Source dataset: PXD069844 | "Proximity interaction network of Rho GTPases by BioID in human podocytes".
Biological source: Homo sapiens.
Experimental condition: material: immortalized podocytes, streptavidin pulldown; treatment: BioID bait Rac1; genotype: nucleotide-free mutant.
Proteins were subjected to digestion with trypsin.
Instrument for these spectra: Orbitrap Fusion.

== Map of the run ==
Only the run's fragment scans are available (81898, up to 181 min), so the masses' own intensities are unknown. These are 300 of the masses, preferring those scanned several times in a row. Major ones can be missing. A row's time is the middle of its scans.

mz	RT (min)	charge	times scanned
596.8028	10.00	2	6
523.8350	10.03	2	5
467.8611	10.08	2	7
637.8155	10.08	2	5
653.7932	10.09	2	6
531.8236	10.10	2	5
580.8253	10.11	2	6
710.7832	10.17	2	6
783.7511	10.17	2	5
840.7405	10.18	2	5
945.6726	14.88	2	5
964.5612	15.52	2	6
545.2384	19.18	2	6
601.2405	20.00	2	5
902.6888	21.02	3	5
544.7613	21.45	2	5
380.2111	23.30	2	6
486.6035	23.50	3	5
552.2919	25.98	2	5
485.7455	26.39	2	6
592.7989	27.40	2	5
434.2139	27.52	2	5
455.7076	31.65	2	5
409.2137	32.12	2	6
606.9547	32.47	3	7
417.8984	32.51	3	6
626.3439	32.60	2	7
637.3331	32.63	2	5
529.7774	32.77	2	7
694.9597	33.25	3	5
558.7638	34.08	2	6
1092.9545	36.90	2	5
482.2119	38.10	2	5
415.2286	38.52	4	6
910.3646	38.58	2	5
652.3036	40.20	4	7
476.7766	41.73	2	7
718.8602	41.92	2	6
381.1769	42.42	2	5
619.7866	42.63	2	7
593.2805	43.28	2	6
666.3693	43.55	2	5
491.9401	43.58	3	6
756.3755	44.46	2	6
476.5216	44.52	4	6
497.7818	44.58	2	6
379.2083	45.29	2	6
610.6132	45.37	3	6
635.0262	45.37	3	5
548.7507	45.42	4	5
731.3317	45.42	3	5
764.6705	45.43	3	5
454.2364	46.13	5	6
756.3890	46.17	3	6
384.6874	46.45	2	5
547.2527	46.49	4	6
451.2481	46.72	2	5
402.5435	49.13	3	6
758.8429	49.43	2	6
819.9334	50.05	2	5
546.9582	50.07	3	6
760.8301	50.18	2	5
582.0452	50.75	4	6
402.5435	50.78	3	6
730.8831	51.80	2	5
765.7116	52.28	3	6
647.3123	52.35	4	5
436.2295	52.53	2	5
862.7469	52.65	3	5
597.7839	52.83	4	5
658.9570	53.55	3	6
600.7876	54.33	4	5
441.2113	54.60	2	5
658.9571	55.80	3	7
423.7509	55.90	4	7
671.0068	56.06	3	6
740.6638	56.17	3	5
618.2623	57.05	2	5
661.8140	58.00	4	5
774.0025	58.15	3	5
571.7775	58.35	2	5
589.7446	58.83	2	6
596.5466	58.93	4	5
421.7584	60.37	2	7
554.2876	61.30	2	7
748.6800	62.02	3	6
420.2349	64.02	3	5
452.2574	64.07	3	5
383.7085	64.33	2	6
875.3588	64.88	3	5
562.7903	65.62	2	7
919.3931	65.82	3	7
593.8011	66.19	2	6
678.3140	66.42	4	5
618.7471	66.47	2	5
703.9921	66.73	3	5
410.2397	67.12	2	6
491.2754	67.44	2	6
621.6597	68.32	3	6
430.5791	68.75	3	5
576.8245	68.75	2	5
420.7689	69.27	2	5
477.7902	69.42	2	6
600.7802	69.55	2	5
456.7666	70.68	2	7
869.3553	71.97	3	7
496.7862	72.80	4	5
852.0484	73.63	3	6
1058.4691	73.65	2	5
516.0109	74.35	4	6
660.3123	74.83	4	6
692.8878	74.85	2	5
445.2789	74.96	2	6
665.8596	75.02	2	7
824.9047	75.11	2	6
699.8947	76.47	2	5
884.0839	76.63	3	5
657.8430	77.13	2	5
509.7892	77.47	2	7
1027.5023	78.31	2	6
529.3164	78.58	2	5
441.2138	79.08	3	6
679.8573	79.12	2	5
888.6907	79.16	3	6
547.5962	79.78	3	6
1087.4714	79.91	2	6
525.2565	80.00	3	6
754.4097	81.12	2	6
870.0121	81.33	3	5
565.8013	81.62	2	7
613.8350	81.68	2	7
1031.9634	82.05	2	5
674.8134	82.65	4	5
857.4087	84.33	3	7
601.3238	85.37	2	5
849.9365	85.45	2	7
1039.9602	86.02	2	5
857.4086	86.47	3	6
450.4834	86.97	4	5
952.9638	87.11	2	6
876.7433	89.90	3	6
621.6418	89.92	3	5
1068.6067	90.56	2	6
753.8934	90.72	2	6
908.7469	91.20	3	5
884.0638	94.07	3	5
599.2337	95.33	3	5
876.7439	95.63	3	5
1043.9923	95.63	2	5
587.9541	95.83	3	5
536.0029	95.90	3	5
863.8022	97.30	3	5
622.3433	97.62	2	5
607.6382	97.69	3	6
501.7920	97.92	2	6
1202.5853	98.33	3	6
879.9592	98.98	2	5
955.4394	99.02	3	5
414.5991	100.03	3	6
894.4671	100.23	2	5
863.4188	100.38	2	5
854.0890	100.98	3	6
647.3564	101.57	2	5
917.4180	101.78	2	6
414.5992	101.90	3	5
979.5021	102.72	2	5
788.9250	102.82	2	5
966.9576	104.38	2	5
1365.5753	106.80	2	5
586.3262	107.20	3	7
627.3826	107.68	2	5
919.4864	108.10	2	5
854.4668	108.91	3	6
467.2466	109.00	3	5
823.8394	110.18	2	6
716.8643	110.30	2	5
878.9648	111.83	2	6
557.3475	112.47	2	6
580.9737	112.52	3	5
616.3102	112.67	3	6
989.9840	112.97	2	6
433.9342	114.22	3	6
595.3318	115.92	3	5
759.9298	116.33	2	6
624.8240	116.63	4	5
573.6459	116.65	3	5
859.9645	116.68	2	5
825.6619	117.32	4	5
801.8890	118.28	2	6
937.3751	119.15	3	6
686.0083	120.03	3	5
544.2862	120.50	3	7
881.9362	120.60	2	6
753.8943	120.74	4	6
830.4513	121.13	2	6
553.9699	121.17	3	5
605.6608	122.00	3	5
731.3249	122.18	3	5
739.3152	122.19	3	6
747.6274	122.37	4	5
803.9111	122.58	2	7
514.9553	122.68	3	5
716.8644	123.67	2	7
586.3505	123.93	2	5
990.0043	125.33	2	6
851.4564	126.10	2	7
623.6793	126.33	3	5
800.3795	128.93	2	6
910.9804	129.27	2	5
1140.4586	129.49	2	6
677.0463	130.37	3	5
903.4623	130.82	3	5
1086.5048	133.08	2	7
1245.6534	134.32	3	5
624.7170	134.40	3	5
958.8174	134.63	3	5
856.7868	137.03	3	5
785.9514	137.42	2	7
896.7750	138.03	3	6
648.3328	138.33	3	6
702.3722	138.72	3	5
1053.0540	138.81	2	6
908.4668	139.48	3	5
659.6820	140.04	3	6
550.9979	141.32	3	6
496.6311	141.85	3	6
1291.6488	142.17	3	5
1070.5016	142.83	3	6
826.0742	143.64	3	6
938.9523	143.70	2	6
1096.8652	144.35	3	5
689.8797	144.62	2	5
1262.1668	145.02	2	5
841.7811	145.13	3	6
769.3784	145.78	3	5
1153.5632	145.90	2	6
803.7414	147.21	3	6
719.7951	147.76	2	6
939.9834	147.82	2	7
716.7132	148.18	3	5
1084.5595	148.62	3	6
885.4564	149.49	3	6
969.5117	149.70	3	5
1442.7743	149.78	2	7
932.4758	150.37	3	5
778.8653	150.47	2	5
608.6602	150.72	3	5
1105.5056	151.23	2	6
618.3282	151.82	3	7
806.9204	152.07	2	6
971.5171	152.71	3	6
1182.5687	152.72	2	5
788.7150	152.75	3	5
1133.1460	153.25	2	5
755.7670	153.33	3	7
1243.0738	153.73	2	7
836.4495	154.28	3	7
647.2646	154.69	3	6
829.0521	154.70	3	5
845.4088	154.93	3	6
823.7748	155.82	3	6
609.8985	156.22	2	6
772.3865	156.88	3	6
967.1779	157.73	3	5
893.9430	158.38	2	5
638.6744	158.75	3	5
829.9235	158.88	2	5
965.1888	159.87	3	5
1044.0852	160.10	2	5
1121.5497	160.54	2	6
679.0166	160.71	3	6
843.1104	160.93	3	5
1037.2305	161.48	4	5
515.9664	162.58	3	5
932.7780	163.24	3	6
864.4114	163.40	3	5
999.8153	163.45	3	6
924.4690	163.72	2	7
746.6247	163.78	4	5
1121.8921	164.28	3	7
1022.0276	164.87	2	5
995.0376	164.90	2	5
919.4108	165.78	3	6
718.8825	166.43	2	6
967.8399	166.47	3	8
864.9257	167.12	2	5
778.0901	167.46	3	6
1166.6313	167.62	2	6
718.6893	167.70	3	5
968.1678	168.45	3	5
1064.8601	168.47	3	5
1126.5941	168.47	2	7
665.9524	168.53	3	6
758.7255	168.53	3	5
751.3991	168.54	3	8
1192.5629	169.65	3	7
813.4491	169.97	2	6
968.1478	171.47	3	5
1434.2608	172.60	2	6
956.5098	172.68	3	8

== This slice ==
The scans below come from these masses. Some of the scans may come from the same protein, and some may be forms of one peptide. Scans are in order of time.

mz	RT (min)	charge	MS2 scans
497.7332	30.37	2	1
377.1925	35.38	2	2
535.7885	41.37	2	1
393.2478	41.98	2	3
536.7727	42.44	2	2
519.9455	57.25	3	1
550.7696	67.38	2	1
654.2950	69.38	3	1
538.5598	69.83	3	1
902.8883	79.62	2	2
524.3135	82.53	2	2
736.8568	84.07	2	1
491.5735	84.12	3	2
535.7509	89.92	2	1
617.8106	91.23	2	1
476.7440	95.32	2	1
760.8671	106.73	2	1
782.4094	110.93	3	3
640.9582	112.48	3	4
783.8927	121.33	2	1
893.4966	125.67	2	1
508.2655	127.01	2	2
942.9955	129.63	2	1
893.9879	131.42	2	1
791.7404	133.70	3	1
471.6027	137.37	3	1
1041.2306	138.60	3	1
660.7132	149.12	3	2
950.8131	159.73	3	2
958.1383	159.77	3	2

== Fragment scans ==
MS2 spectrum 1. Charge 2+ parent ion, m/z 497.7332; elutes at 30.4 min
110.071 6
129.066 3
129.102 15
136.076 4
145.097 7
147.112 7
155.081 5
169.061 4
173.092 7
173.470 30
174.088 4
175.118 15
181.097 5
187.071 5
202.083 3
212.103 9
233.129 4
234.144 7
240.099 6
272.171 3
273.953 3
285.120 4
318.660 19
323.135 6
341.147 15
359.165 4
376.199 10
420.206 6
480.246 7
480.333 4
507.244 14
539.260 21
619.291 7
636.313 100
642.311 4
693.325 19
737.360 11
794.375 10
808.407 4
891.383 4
Annotation:
ion	m/z
y1 +R	175.118
y3 +NS	376.199
y4 +Y	539.260
y5 +P	636.313
y5++	318.660
y6 +T	737.360
y7 +A	808.407
b2 +EG	187.071
y3-NH3	359.165
y5-NH3	619.291
b2-H2O	169.061
b3-H2O	240.099
b4-H2O	341.147
int GA	129.066
int AT-CO	145.097
int AT-H2O	155.081
int AT	173.092
int NS-CO	174.088
int NS	202.083
Y immonium	136.076
Ranking: {"EGATPYNSR": "very high"}
Protein: Sodium- and chloride-dependent taurine transporter (SLC6A6, P31641)

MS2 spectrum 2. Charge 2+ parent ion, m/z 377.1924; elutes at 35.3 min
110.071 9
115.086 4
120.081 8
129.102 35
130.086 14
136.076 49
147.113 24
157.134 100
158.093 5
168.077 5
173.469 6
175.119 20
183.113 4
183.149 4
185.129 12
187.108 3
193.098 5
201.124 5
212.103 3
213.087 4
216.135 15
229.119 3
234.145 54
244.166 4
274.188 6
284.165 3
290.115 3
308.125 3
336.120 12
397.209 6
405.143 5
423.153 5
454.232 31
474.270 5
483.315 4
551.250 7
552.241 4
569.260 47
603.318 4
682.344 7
Annotation:
ion	m/z
y1 +K	147.113
y2 +S	234.145
y3 +Y	397.209
y4 +G	454.232
y5 +D	569.260
y6 +L	682.344
b2 +AL	185.129
y1-H2O	129.102
y1-NH3	130.086
y2-H2O	216.135
y5-H2O	551.250
a2	157.134
int LD-CO	201.124
int LD	229.119
int GYS-H2O	290.115
int GYS	308.125
int DGY	336.120
int DGYS	423.153
Y immonium	136.076
Ranking: {"ALDGYSK": "very high"}
Protein: AP-2 complex subunit alpha-1 (AP2A1, O95782) (or a close relative)

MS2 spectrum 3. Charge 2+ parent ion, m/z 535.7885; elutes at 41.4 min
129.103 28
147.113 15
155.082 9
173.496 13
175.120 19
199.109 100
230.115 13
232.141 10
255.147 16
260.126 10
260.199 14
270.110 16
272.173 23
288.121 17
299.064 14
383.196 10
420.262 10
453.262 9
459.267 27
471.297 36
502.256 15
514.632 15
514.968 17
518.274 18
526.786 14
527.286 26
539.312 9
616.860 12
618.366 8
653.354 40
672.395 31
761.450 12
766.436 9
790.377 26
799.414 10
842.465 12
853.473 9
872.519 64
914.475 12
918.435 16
Annotation:
ion	m/z
y1 +R	175.120
y2 +P	272.173
b3 +(fo)-TAS	288.121
b7	799.414
y2-NH3	255.147
y4-NH3	539.312
y5-NH3	653.354
y6-NH3	766.436
y7-NH3	853.473
b3-H2O	270.110
b4-H2O	383.196
a3	260.126
precursor-H2O++	526.786
Ranking: {"(fo)-TASLNQRPR": "low"}
Protein: Abl interactor 1 (ABI1, Q8IZP0), if the peptide is right

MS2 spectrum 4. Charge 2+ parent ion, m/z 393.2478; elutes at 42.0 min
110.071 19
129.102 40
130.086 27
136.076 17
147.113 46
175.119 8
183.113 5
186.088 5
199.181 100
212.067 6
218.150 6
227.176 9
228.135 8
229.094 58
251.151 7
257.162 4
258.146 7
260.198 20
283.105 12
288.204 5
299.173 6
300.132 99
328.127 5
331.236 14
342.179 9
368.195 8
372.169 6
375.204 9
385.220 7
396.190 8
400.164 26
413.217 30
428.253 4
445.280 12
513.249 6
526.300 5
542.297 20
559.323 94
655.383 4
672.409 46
Annotation:
ion	m/z
y1 +K	147.113
y2 +I	260.198
y3 +A	331.236
y4 +N	445.280
y5 +N	559.323
y6 +I	672.409
b2 +LI	227.176
b5 +NNA	526.300
y1-H2O	129.102
y1-NH3	130.086
y4-NH3	428.253
y5-NH3	542.297
y6-NH3	655.383
a2	199.181
int NA	186.088
int IN	228.135
int NN	229.094
int NAI	299.173
int NNA	300.132
int INN	342.179
int INNA	413.217
Ranking: {"LINNAIK": "very high"}
Protein: AP-2 complex subunit alpha-1 (AP2A1, O95782) (or a close relative)

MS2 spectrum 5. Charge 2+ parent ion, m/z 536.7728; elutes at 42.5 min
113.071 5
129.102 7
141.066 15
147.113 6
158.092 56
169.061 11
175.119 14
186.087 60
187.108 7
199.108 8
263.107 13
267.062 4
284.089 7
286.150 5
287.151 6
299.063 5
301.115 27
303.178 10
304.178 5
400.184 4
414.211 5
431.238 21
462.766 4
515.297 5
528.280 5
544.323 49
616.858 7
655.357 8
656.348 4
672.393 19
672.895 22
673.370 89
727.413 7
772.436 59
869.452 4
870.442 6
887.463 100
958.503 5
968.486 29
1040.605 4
Annotation:
ion	m/z
y1 +R	175.119
y2 +Q	303.178
y3 +Q	431.238
y4 +L	544.323
y5 +E	673.370
y6 +V	772.436
y7 +D	887.463
y8 +A	958.503
b2 +NA	186.087
b3 +D	301.115
b4 +V	400.184
y2-NH3	286.150
y3-NH3	414.211
y5-H2O	655.357
y5-NH3	656.348
y7-H2O	869.452
y7-NH3	870.442
b2-NH3	169.061
b3-NH3	284.089
a2	158.092
Ranking: {"NADVELQQR": "very high"}
Protein: AP-2 complex subunit alpha-1 (AP2A1, O95782) (or a close relative)

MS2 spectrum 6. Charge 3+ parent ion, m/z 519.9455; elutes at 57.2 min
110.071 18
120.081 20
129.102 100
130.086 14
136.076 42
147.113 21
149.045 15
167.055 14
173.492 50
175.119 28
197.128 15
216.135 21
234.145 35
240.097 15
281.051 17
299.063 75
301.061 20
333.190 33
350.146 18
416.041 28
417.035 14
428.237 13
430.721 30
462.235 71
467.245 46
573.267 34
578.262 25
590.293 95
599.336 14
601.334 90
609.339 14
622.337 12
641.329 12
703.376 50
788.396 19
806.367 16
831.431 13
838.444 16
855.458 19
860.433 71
Annotation:
ion	m/z
y1 +R	175.119
y3 +SA	333.190
y4 +E	462.235
y5 +Q	590.293
y6 +L	703.376
y7 +Q	831.431
b5	599.336
b7 +QQ	855.458
b7++	428.237
y5-NH3	573.267
b7-NH3	838.444
Ranking: {"VKELEQQLQESAR": "very high"}
Protein: Pleckstrin homology-like domain family B member 1 (PHLDB1, Q86UU1)

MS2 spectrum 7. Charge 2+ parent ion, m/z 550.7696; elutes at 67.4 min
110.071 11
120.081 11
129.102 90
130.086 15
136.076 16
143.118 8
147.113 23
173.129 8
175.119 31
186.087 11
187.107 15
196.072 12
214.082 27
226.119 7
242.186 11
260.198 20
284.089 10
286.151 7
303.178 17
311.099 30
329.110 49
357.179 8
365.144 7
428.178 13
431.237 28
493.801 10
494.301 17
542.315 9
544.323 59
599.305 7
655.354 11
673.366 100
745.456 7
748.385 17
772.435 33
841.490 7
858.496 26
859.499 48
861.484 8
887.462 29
Compared with scan 5, this peptide measures about 27.99 Da heavier. The peaks in common include that scan's y1, y2, y3, y4, y5, y6 and y7. Shifted by that mass: scan 5's b2 to 214.082, b3 to 329.110, b4 to 428.178.
Annotation:
ion	m/z
y1 +R	175.119
y2 +Q	303.178
y3 +Q	431.237
y4 +L	544.323
y5 +E	673.366
y6 +V	772.435
y7 +D	887.462
b2 +(fo)-NA	214.082
b3 +D	329.110
b4 +V	428.178
y2-NH3	286.151
y5-H2O	655.354
b2-H2O	196.072
b3-H2O	311.099
a2	186.087
Ranking: {"(fo)-NADVELQQR": "high"}
Protein: AP-2 complex subunit alpha-1 (AP2A1, O95782) (or a close relative)

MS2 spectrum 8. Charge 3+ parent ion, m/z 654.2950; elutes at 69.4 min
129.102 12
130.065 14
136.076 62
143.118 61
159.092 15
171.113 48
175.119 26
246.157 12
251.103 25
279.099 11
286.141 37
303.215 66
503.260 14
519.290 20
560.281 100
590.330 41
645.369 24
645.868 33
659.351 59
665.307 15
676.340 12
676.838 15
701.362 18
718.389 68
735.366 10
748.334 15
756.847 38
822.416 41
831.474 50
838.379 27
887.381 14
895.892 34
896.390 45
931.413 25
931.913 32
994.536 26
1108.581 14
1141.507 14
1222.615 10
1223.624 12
Annotation:
ion	m/z
y1 +R	175.119
y2 +K	303.215
y4 +TD	519.290
y5 +A	590.330
y6 +Q	718.389
y7 +I	831.474
y8 +Y	994.536
y9 +N	1108.581
y10 +N	1222.615
y11++ +E	676.340
y12++ +C(cm)	756.847
y13++ +Y	838.379
y14++ +D	895.892
y15++ +A	931.413
b2 +VA	171.113
b3 +D	286.141
y6-NH3	701.362
y12-NH3++	748.334
y14-NH3++	887.381
a2	143.118
int DY-CO	251.103
int DY	279.099
Y immonium	136.076
y11++ 13C	676.838
y14++ 13C	896.390
y15++ 13C	931.913
y10 13C	1223.624
Ranking: {"VADYC(cm)ENNYIQATDKR": "very high"}
Protein: Abl interactor 1 (ABI1, Q8IZP0)
Looks chimeric with: NAHSATTWSGQYVGGAEAR (3+), giving y2 246.157, y5 503.260, y6 560.281, y7 659.351, y8 822.416, b11 1141.507

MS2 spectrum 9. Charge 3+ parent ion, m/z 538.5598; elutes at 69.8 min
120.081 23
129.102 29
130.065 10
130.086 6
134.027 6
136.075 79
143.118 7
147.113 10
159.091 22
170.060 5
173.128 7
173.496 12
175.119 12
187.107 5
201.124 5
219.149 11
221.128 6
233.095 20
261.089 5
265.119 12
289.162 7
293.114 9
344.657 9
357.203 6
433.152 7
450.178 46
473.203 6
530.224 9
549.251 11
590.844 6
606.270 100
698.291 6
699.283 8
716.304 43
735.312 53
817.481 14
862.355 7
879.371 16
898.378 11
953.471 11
Annotation:
ion	m/z
y1 +R	175.119
y2 +N	289.162
y3 +C(cm)	450.178
y4 +V	549.251
y5 +G	606.270
y6 +E	735.312
y7 +Y	898.378
b4	473.203
b5 +G	530.224
b6 +W	716.304
b7 +Y	879.371
y3-NH3	433.152
b6-H2O	698.291
b6-NH3	699.283
int VC(cm)-CO	233.095
int VC(cm)	261.089
int YE-CO	265.119
int YE	293.114
Y immonium	136.075
W immonium	159.091
Ranking: {"KNDDGWYEGVC(cm)NR": "very high"}
Protein: Abl interactor 1 (ABI1, Q8IZP0)

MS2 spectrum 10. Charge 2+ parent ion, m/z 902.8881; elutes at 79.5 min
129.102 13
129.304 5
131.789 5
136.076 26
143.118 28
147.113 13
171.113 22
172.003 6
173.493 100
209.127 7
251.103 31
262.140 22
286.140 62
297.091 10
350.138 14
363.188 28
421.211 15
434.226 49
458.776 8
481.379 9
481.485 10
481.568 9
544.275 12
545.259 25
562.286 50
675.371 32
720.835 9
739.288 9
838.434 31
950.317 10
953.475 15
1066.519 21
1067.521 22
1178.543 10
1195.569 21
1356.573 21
Relative to scan 8, this peptide measures about 156.10 Da lighter. Recurring here: scan 8's b2 and b3. Shifted by that mass: that scan's y2 to 147.113 (y1 here), y4 to 363.188 (y3 here), y5 to 434.226 (y4 here), y6 to 562.286 (y5 here), y7 to 675.371 (y6 here).
Annotation:
ion	m/z
y1 +K	147.113
y2 +D	262.140
y3 +T	363.188
y4 +A	434.226
y5 +Q	562.286
y6 +I	675.371
y7 +Y	838.434
y9 +NN	1066.519
y10 +E	1195.569
y11 +C(cm)	1356.573
b2 +VA	171.113
b3 +D	286.140
y1-H2O	129.102
y5-H2O	544.275
y5-NH3	545.259
y10-NH3	1178.543
b8-NH3	950.317
a2	143.118
int ADY	350.138
Y immonium	136.076
y9 13C	1067.521
Ranking: {"VADYC(cm)ENNYIQATDK": "very high"}
Protein: Abl interactor 1 (ABI1, Q8IZP0)

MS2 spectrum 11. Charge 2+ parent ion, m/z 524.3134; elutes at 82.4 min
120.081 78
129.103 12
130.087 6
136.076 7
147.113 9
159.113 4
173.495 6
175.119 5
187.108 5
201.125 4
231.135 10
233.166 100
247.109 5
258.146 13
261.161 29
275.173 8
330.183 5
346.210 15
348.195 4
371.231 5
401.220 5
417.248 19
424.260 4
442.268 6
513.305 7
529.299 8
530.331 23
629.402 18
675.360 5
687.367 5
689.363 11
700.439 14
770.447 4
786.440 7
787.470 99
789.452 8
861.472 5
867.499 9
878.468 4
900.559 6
Annotation:
ion	m/z
y1 +K	147.113
y2 +Q	275.173
y3 +A	346.210
y4 +A	417.248
y5 +L	530.331
y6 +V	629.402
y7 +A	700.439
y8 +S	787.470
y9 +L	900.559
b2 +FL	261.161
b3 +S	348.195
y1-H2O	129.103
y1-NH3	130.087
y2-NH3	258.146
y5-NH3	513.305
y8-NH3	770.447
y9-NH3++	442.268
b3-H2O	330.183
b4-H2O	401.220
a2	233.166
int LS	201.125
int LSAV	371.231
F immonium	120.081
Ranking: {"FLSAVLAAQK": "very high"}
Protein: Inositol polyphosphate 5-phosphatase OCRL (OCRL, Q01968)

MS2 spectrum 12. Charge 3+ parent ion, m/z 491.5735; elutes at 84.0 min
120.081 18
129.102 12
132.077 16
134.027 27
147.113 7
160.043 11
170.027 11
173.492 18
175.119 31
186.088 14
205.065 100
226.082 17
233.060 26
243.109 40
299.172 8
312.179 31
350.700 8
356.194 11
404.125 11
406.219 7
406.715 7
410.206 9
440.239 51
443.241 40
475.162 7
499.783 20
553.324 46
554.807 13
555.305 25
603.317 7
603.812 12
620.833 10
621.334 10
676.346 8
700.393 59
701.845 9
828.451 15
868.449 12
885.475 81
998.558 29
Annotation:
ion	m/z
y1 +R	175.119
y2 +H	312.179
y3 +Q	440.239
y4 +L	553.324
y5 +F	700.393
y5++	350.700
y6 +Q	828.451
y7 +G	885.475
y7++	443.241
y8 +L	998.558
y8++	499.783
y10++ +NQ	620.833
b2 +AC(cm)	233.060
b4 +NQ	475.162
y6-NH3++	406.219
y7-NH3	868.449
y9-NH3++	555.305
a2	205.065
int GQ	186.088
int NQ	243.109
int QLG	299.172
int NQL	356.194
int C(cm)NQ	404.125
F immonium	120.081
y10++ 13C	621.334
Ranking: {"AC(cm)NQLGQFLQHR": "very high"}
Protein: AP-2 complex subunit alpha-1 (AP2A1, O95782) (or a close relative)

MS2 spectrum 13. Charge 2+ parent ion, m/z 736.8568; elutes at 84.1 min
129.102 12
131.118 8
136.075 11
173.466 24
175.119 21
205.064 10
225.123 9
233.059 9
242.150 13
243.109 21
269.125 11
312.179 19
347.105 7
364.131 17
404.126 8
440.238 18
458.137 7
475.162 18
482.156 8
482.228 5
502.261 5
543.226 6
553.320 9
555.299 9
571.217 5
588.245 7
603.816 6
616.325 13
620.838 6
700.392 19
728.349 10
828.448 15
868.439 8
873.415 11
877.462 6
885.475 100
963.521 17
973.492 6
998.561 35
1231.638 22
The same neutral mass as scan 12, at another charge and at about the same time. Recurring here: scan 12's y2, y3, y4, y5, y6, y7, y8 and y10++.
Annotation:
ion	m/z
y1 +R	175.119
y2 +H	312.179
y3 +Q	440.238
y4 +L	553.320
y5 +F	700.392
y6 +Q	828.448
y7 +G	885.475
y8 +L	998.561
y10++ +NQ	620.838
b2 +AC(cm)	233.059
b3 +N	347.105
b4 +Q	475.162
b5 +L	588.245
y7-NH3	868.439
y9-NH3++	555.299
b4-NH3	458.137
b5-NH3	571.217
a2	205.064
precursor-NH3++	728.349
int QL	242.150
int NQ	243.109
int C(cm)NQ	404.126
Ranking: {"AC(cm)NQLGQFLQHR": "very high"}
Protein: AP-2 complex subunit alpha-1 (AP2A1, O95782) (or a close relative)

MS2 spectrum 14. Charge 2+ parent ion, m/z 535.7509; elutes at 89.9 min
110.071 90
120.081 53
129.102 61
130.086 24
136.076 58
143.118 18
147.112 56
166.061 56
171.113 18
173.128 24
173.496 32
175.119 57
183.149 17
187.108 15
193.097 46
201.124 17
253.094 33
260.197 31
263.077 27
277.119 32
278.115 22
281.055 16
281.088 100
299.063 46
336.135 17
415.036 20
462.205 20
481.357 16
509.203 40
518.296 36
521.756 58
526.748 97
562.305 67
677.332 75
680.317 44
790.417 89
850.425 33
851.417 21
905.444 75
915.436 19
Annotation:
ion	m/z
y1 +R	175.119
y2 +C(cm)	336.135
y4 +LI	562.305
y5 +D	677.332
y6 +L	790.417
y7 +D	905.444
b1 +(fo)-H	166.061
b2 +D	281.088
b4 +LD	509.203
b2-H2O	263.077
a2	253.094
precursor-H2O++	526.748
H immonium	110.071
Ranking: {"(fo)-HDLDLIC(cm)R": "high"}
Protein: Serine/threonine-protein phosphatase PP1-beta catalytic subunit (PPP1CB, P62140) (or a close relative)

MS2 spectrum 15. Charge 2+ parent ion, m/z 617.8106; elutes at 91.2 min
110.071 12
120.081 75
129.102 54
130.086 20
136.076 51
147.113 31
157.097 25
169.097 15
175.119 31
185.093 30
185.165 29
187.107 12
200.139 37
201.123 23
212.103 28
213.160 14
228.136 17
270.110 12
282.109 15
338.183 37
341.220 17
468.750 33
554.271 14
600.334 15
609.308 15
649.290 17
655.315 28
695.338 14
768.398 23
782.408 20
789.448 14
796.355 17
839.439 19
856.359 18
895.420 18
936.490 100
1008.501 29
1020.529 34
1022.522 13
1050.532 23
Annotation:
ion	m/z
y1 +K	147.113
y4 +FC(cm)V	554.271
y5 +T	655.315
y6 +L	768.398
y7 +A	839.439
y8 +P	936.490
y8++	468.750
y9 +N	1050.532
b2 +SP	185.093
y1-H2O	129.102
y1-NH3	130.086
b3-NH3	282.109
a2	157.097
precursor-NH3++	609.308
int PA	169.097
int PN	212.103
F immonium	120.081
Ranking: {"SPNPALTFC(cm)VK": "very high"}
Protein: Pleckstrin homology-like domain family B member 1 (PHLDB1, Q86UU1)

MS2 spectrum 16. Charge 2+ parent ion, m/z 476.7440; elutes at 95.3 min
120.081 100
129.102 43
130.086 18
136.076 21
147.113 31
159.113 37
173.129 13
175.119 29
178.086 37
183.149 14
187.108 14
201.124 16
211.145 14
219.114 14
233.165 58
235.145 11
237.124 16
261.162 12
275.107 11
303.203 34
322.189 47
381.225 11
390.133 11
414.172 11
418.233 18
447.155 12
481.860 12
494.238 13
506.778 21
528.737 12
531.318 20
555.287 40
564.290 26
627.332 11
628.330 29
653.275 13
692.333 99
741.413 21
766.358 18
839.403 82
Annotation:
ion	m/z
y1 +K	147.113
y3 +GV	303.203
y4 +D	418.233
y5 +L	531.318
y6 +C(cm)	692.333
y7 +F	839.403
b2 +IF	261.162
y1-H2O	129.102
y1-NH3	130.086
a2	233.165
int C(cm)L	275.107
int C(cm)LD	390.133
int C(cm)LDG	447.155
F immonium	120.081
Ranking: {"IFC(cm)LDGVK": "very high"}
Protein: Nicotinamide N-methyltransferase (NNMT, P40261)

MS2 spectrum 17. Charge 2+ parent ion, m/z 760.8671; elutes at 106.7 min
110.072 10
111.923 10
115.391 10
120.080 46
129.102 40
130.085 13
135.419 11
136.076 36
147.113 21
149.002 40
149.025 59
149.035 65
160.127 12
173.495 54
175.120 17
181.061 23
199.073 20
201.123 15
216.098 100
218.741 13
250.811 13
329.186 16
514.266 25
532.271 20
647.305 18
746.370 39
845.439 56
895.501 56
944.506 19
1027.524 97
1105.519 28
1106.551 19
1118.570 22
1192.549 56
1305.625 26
Annotation:
ion	m/z
y1 +R	175.120
y4 +DIE	532.271
y5 +D	647.305
y6 +V	746.370
y7 +V	845.439
y8 +V	944.506
y9 +C(cm)	1105.519
y10 +S	1192.549
y11 +L	1305.625
b2 +SQ	216.098
b3 +L	329.186
y4-H2O	514.266
b2-NH3	199.073
Ranking: {"SQLSC(cm)VVVDDIER": "very high"}
Protein: Vesicle-fusing ATPase (NSF, P46459)

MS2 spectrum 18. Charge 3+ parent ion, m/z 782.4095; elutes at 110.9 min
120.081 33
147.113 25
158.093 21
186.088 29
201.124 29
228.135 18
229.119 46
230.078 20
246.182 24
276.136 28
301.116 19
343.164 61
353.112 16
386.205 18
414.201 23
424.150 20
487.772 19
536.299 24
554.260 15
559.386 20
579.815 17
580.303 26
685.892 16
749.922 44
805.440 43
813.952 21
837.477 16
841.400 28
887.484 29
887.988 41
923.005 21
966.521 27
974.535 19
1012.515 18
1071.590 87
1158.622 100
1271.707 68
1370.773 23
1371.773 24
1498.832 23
Annotation:
ion	m/z
y1 +K	147.113
y2 +V	246.182
y5 +SLL	559.386
y7 +YD	837.477
y8 +H	974.535
y8++	487.772
y9 +P	1071.590
y9++	536.299
y10 +S	1158.622
y10++	579.815
y11 +I	1271.707
y12 +V	1370.773
y12++	685.892
y14 +GA	1498.832
y14++	749.922
y15++ +Q	813.952
y16++ +F	887.484
y17++ +A	923.005
y18++ +S	966.521
b2 +LD	229.119
b3 +N	343.164
b4 +A	414.201
y15-NH3++	805.440
b6-H2O	554.260
a2	201.124
a4	386.205
int NA-CO	158.093
int NA	186.088
int GAV	228.135
int DN	230.078
int FQ	276.136
int DNA	301.116
F immonium	120.081
y16++ 13C	887.988
y12 13C	1371.773
Ranking: {"LDNASAFQGAVISPHYDSLLVK": "very high"}
Protein: Pyruvate carboxylase, mitochondrial (PC, P11498)

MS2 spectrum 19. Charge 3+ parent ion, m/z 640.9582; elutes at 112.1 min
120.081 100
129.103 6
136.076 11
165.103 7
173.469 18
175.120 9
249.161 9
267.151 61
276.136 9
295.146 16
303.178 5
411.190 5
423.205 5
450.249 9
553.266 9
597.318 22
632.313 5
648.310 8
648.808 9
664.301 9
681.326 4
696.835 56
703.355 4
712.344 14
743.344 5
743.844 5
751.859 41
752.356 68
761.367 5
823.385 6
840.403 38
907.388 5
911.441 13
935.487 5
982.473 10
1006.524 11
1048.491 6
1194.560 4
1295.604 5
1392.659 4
Annotation: none made
Ranking: no peptide assigned

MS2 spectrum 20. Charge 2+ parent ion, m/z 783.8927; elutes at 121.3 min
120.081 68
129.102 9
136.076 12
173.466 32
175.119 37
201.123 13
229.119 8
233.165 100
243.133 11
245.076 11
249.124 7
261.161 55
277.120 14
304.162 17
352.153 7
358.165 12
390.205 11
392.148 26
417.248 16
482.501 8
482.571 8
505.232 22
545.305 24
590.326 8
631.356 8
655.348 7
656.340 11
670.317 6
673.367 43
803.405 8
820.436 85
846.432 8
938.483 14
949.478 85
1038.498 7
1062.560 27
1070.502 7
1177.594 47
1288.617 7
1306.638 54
Annotation:
ion	m/z
y1 +R	175.119
y2 +E	304.162
y3 +L	417.248
y4 +Q	545.305
y5 +Q	673.367
y6 +F	820.436
y7 +E	949.478
y8 +L	1062.560
y9 +D	1177.594
y10 +E	1306.638
b2 +LF	261.161
b3 +E	390.205
b4 +D	505.232
y5-H2O	655.348
y5-NH3	656.340
y6-NH3	803.405
y10-H2O	1288.617
a2	233.165
int DL-CO	201.123
int DL	229.119
int LE	243.133
int ED	245.076
int FE-CO	249.124
int FE	277.120
int EDL	358.165
int FED	392.148
F immonium	120.081
Ranking: {"LFEDLEFQQLER": "very high"}
Protein: Pleckstrin homology-like domain family B member 1 (PHLDB1, Q86UU1)

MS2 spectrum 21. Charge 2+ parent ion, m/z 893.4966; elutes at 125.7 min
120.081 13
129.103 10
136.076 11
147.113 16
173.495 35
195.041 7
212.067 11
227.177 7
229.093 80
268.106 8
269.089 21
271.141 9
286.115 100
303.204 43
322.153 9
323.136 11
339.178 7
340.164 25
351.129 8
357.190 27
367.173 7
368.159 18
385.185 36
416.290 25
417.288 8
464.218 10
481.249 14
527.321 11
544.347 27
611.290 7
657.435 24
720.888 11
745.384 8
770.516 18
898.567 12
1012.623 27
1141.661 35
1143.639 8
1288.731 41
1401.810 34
Annotation:
ion	m/z
y1 +K	147.113
y3 +GV	303.204
y4 +I	416.290
y5 +Q	544.347
y6 +L	657.435
y7 +L	770.516
y8 +Q	898.567
y9 +N	1012.623
y10 +E	1141.661
y11 +F	1288.731
y12 +L	1401.810
b2 +NN	229.093
b3 +G	286.115
b4 +V	385.185
y1-H2O	129.103
y5-NH3	527.321
b2-NH3	212.067
b3-H2O	268.106
b3-NH3	269.089
b4-H2O	367.173
b4-NH3	368.159
b5-NH3	481.249
a4	357.190
int LL	227.177
int NGV	271.141
F immonium	120.081
Ranking: {"NNGVLFENQLLQIGVK": "very high"}
Protein: AP-2 complex subunit alpha-1 (AP2A1, O95782)

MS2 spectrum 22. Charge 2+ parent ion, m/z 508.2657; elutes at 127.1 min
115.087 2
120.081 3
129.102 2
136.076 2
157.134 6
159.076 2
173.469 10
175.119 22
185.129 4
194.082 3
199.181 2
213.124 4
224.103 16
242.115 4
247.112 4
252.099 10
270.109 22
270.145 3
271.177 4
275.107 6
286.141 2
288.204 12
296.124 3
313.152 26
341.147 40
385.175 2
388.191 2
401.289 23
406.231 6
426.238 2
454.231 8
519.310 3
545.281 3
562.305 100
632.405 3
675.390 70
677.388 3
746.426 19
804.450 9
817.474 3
Annotation:
ion	m/z
y1 +R	175.119
y2 +L	288.204
y3 +L	401.289
y4 +C(cm)	562.305
y5 +L	675.390
y6 +A	746.426
b3 +(pyro)-QSA	270.109
b4 +A	341.147
b5 +L	454.231
y2-NH3	271.177
y4-NH3	545.281
b3-H2O	252.099
a3	242.115
a4	313.152
a5	426.238
int AL-CO	157.134
int SA	159.076
int AL	185.129
int LC(cm)-CO	247.112
int LC(cm)	275.107
int LC(cm)L	388.191
Ranking: {"(pyro)-QSAALC(cm)LLR": "very high"}
Protein: AP-2 complex subunit alpha-1 (AP2A1, O95782) (or a close relative)

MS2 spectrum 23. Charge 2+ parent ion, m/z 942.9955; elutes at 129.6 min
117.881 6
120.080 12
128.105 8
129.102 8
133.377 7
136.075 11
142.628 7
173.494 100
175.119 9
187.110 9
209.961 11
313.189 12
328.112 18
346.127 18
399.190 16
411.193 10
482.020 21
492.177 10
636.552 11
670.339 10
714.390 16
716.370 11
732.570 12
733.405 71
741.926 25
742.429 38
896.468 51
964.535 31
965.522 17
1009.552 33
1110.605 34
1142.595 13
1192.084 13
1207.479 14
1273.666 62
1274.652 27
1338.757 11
Annotation:
ion	m/z
y1 +R	175.119
y6	733.405
y7 +Y	896.468
y8 +L	1009.552
y9 +T	1110.605
y10 +Y	1273.666
b3 +LAQ	313.189
y6-NH3	716.370
F immonium	120.080
Y immonium	136.075
Ranking: {"LAQEGIYTLYPFINSR": "high"}
Protein: RNA cytosine C(5)-methyltransferase NSUN2 (NSUN2, Q08J23)

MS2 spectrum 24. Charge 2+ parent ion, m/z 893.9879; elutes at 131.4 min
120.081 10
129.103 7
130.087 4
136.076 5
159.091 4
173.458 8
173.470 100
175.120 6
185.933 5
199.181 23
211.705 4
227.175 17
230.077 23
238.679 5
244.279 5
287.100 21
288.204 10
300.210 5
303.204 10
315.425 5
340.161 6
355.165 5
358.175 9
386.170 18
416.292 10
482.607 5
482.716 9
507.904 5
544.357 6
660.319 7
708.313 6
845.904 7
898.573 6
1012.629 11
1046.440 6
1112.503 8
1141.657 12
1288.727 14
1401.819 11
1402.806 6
Relative to scan 21, this peptide measures about 0.98 Da heavier. The peaks in common include scan 21's y3, y4, y8, y9, y10, y11 and y12. Shifted by that mass: that scan's b2 to 230.077, b3 to 287.100, b4 to 386.170.
Annotation:
ion	m/z
y3 +GVK	303.204
y4 +I	416.292
y8	898.573
y9 +N	1012.629
y10 +E	1141.657
y11 +F	1288.727
y12 +L	1401.819
b2 +NN(deam)	230.077
b3 +G	287.100
b4 +V	386.170
y1-H2O	129.103
y1-NH3	130.087
a4	358.175
F immonium	120.081
Ranking: {"NN(deam)GVLFENQLLQIGVK": "moderate", "N(deam)NGVLFENQLLQIGVK": "very low"}
These differ only in where the modification sits.
Protein: AP-2 complex subunit alpha-1 (AP2A1, O95782)

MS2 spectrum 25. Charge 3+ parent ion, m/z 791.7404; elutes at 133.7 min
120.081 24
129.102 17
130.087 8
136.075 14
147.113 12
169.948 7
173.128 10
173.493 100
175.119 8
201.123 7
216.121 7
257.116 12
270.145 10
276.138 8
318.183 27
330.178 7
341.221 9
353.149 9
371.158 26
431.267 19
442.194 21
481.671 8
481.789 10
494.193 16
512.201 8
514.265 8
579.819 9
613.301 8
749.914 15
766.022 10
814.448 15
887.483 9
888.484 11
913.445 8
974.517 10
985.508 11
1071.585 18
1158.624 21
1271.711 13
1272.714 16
Annotation:
ion	m/z
y1 +K	147.113
y8	974.517
y9 +P	1071.585
y10 +S	1158.624
y10++	579.819
y11 +I	1271.711
y14++ +GAV	749.914
y16++ +FQ	887.483
b2 +(fo)-LD	257.116
b3 +N	371.158
b4 +A	442.194
y1-H2O	129.102
y1-NH3	130.087
b3-H2O	353.149
b5-NH3	512.201
int GAVI	341.221
F immonium	120.081
Y immonium	136.075
y11 13C	1272.714
Ranking: {"(fo)-LDNASAFQGAVISPHYDSLLVK": "low"}
Protein: Pyruvate carboxylase, mitochondrial (PC, P11498), if the peptide is right

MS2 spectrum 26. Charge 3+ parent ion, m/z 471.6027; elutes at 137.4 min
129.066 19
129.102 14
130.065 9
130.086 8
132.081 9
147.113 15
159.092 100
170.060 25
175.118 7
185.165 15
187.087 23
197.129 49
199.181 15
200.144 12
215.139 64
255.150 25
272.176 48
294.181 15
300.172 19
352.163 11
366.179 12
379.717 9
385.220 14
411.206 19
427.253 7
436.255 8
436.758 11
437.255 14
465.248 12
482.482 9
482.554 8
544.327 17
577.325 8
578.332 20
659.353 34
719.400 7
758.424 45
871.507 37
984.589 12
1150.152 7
Annotation:
ion	m/z
y1 +K	147.113
y2 +F	294.181
y4 +HL	544.327
y5 +D	659.353
y6 +V	758.424
y6++	379.717
y7 +L	871.507
y7++	436.255
y8 +L	984.589
y1-H2O	129.102
y1-NH3	130.086
y7-H2O++	427.253
y9-NH3++	577.325
b3-H2O	411.206
a2	215.139
int IW-CO	272.176
int IW	300.172
int VDH	352.163
int DHL	366.179
int LVDH	465.248
W immonium	159.092
Ranking: {"EIWLLVDHLFK": "very high"}
Protein: Inositol polyphosphate 5-phosphatase OCRL (OCRL, Q01968)

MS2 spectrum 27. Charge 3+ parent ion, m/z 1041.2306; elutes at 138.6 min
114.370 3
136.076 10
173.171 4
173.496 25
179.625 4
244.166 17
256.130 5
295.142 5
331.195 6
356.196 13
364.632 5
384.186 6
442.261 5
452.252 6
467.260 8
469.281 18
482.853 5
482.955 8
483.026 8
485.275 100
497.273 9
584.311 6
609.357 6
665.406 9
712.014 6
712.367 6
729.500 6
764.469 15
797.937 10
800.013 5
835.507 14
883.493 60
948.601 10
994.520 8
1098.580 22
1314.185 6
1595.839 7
Annotation:
ion	m/z
y2 +PK	244.166
y3 +S	331.195
y5 +PG	485.275
y9	883.493
y11 +SQ	1098.580
y17++	797.937
b4	356.196
b5 +L	469.281
b7 +PV	665.406
b8 +V	764.469
b9 +A	835.507
b10 +I	948.601
y5-H2O	467.260
y10-NH3	994.520
y10-H2O++	497.273
b5-NH3	452.252
int PAS	256.130
Y immonium	136.076
Ranking: {"LGGQLPVVAISLSEYPASGALSQPTSIPGSPK": "high"}
Protein: Pleckstrin homology-like domain family B member 1 (PHLDB1, Q86UU1)

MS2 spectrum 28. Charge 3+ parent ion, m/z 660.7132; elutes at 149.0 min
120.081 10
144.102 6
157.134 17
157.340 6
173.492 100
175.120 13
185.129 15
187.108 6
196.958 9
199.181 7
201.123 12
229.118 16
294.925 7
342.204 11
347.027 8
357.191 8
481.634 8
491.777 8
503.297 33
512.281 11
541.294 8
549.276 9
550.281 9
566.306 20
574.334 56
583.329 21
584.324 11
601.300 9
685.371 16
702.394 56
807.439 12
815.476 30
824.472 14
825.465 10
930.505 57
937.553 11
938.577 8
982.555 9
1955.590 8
Annotation:
ion	m/z
y1 +R	175.120
y4 +SQL	503.297
y5 +A	574.334
y6 +Q	702.394
y7 +I	815.476
y8 +D	930.505
b2 +AL	185.129
b6	583.329
b8 +LQ	824.472
b9 +L	937.553
y6-NH3	685.371
b8-NH3	807.439
a2	157.134
int LD-CO	201.123
int LD	229.118
int LLD	342.204
Ranking: {"ALANNVLQLLDIQASQLR": "very high"}
Protein: Abl interactor 1 (ABI1, Q8IZP0)

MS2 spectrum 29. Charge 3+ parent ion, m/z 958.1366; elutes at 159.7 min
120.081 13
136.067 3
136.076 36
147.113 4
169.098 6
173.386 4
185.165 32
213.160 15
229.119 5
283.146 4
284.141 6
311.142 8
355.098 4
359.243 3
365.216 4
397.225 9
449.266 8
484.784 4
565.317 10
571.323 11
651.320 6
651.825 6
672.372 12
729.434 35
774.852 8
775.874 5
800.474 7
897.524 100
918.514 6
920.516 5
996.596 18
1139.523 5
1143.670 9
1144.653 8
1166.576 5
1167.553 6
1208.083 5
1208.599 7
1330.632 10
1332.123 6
Annotation:
ion	m/z
y1 +K	147.113
y6	729.434
y6++	365.216
y7 +A	800.474
y8 +P	897.524
y8++	449.266
y9 +V	996.596
y10 +F	1143.670
y20++	1208.083
y23++ +SSA	1330.632
b2 +IV	213.160
b11	1139.523
a2	185.165
int PA	169.098
int YF-CO	283.146
int PW	284.141
int YF	311.142
int PWL	397.225
int PAPWL	565.317
F immonium	120.081
Y immonium	136.076
Ranking: {"IVSSASTDLQDYTYYFVPAPWLSVK + a sodium ion in place of a proton (+21.982 Da) (site open)": "low"}
Protein: AP-2 complex subunit alpha-1 (AP2A1, O95782), if the peptide is right

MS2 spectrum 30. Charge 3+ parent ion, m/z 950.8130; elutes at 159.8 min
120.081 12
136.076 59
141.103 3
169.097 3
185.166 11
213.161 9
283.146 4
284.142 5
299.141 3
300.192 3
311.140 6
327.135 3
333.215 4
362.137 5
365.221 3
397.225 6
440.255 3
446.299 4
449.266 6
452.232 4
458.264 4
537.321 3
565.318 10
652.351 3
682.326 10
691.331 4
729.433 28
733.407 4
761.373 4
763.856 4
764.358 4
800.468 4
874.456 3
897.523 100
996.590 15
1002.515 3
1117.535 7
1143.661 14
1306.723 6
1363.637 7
Annotation:
ion	m/z
y3 +SVK	333.215
y4 +L	446.299
y6 +PW	729.433
y6++	365.221
y7 +A	800.468
y8 +P	897.523
y8++	449.266
y9 +V	996.590
y10 +F	1143.661
y11 +Y	1306.723
b2 +IV	213.161
b3 +S	300.192
b5 +SA	458.264
b8 +STD	761.373
b9 +L	874.456
b10 +Q	1002.515
b11 +D	1117.535
b5-H2O	440.255
b13-H2O	1363.637
a2	185.166
int PA-CO	141.103
int PA	169.097
int YF-CO	283.146
int PW	284.142
int YY-CO	299.141
int YF	311.140
int YY	327.135
int PWL	397.225
int PAPW	452.232
int PAPWL	565.318
int PAPWLS	652.351
F immonium	120.081
Y immonium	136.076
Ranking: {"IVSSASTDLQDYTYYFVPAPWLSVK": "very high"}
Protein: AP-2 complex subunit alpha-1 (AP2A1, O95782)

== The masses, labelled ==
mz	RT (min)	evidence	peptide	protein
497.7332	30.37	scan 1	EGATPYNSR	SLC6A6
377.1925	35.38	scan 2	ALDGYSK	AP2A1 (or a close relative)
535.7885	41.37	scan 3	(fo)-TASLNQRPR (only a guess)	ABI1, if the peptide is right
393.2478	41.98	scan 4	LINNAIK	AP2A1 (or a close relative)
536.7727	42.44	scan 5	NADVELQQR	AP2A1 (or a close relative)
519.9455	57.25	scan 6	VKELEQQLQESAR	PHLDB1
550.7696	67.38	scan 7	(fo)-NADVELQQR	AP2A1 (or a close relative)
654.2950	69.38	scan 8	VADYC(cm)ENNYIQATDKR	ABI1
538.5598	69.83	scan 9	KNDDGWYEGVC(cm)NR	ABI1
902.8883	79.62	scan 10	VADYC(cm)ENNYIQATDK	ABI1
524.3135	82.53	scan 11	FLSAVLAAQK	OCRL
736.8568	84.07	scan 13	AC(cm)NQLGQFLQHR	AP2A1 (or a close relative)
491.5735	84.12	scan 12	AC(cm)NQLGQFLQHR	AP2A1 (or a close relative)
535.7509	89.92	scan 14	(fo)-HDLDLIC(cm)R	PPP1CB (or a close relative)
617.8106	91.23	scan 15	SPNPALTFC(cm)VK	PHLDB1
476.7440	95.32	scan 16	IFC(cm)LDGVK	NNMT
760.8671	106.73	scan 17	SQLSC(cm)VVVDDIER	NSF
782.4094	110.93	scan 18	LDNASAFQGAVISPHYDSLLVK	PC
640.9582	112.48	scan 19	unknown	-
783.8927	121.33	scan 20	LFEDLEFQQLER	PHLDB1
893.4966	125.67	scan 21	NNGVLFENQLLQIGVK	AP2A1
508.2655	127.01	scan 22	(pyro)-QSAALC(cm)LLR	AP2A1 (or a close relative)
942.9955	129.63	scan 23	LAQEGIYTLYPFINSR	NSUN2
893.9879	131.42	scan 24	NN(deam)GVLFENQLLQIGVK (site uncertain)	AP2A1
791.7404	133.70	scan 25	(fo)-LDNASAFQGAVISPHYDSLLVK (only a guess)	PC, if the peptide is right
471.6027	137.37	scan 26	EIWLLVDHLFK	OCRL
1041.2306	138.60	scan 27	LGGQLPVVAISLSEYPASGALSQPTSIPGSPK	PHLDB1
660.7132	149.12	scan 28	ALANNVLQLLDIQASQLR	ABI1
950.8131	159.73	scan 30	IVSSASTDLQDYTYYFVPAPWLSVK	AP2A1
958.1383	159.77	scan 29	IVSSASTDLQDYTYYFVPAPWLSVK and a sodium ion in place of a proton (+21.982 Da), position not fixed by the fragments (only a guess)	AP2A1, if the peptide is right

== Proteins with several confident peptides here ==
- Scans 2, 4, 5, 7, 12, 13, 21, 22, 24 and 30: 7 peptides of AP-2 complex subunit alpha-1 (AP2A1, O95782). These scans cover residues 49-55, 111-117, 166-174, 236-260, 330-341, 571-579 and 751-766 of its 977 residues. 5 of the peptides could also come from a close relative. Scan 29 may belong here too.
- Scans 6, 15, 20 and 27: 4 peptides of Pleckstrin homology-like domain family B member 1 (PHLDB1, Q86UU1). These scans cover residues 352-383, 734-746, 804-815 and 1332-1342 of its 1377 residues.
- Scans 8, 9, 10 and 28: 4 peptides of Abl interactor 1 (ABI1, Q8IZP0). These scans cover residues 29-44, 67-84 and 478-490 of its 508 residues. Scan 3 may belong here too.
- Scans 11 and 26: 2 peptides of Inositol polyphosphate 5-phosphatase OCRL (OCRL, Q01968). These scans cover residues 107-116 and 737-747 of its 901 residues.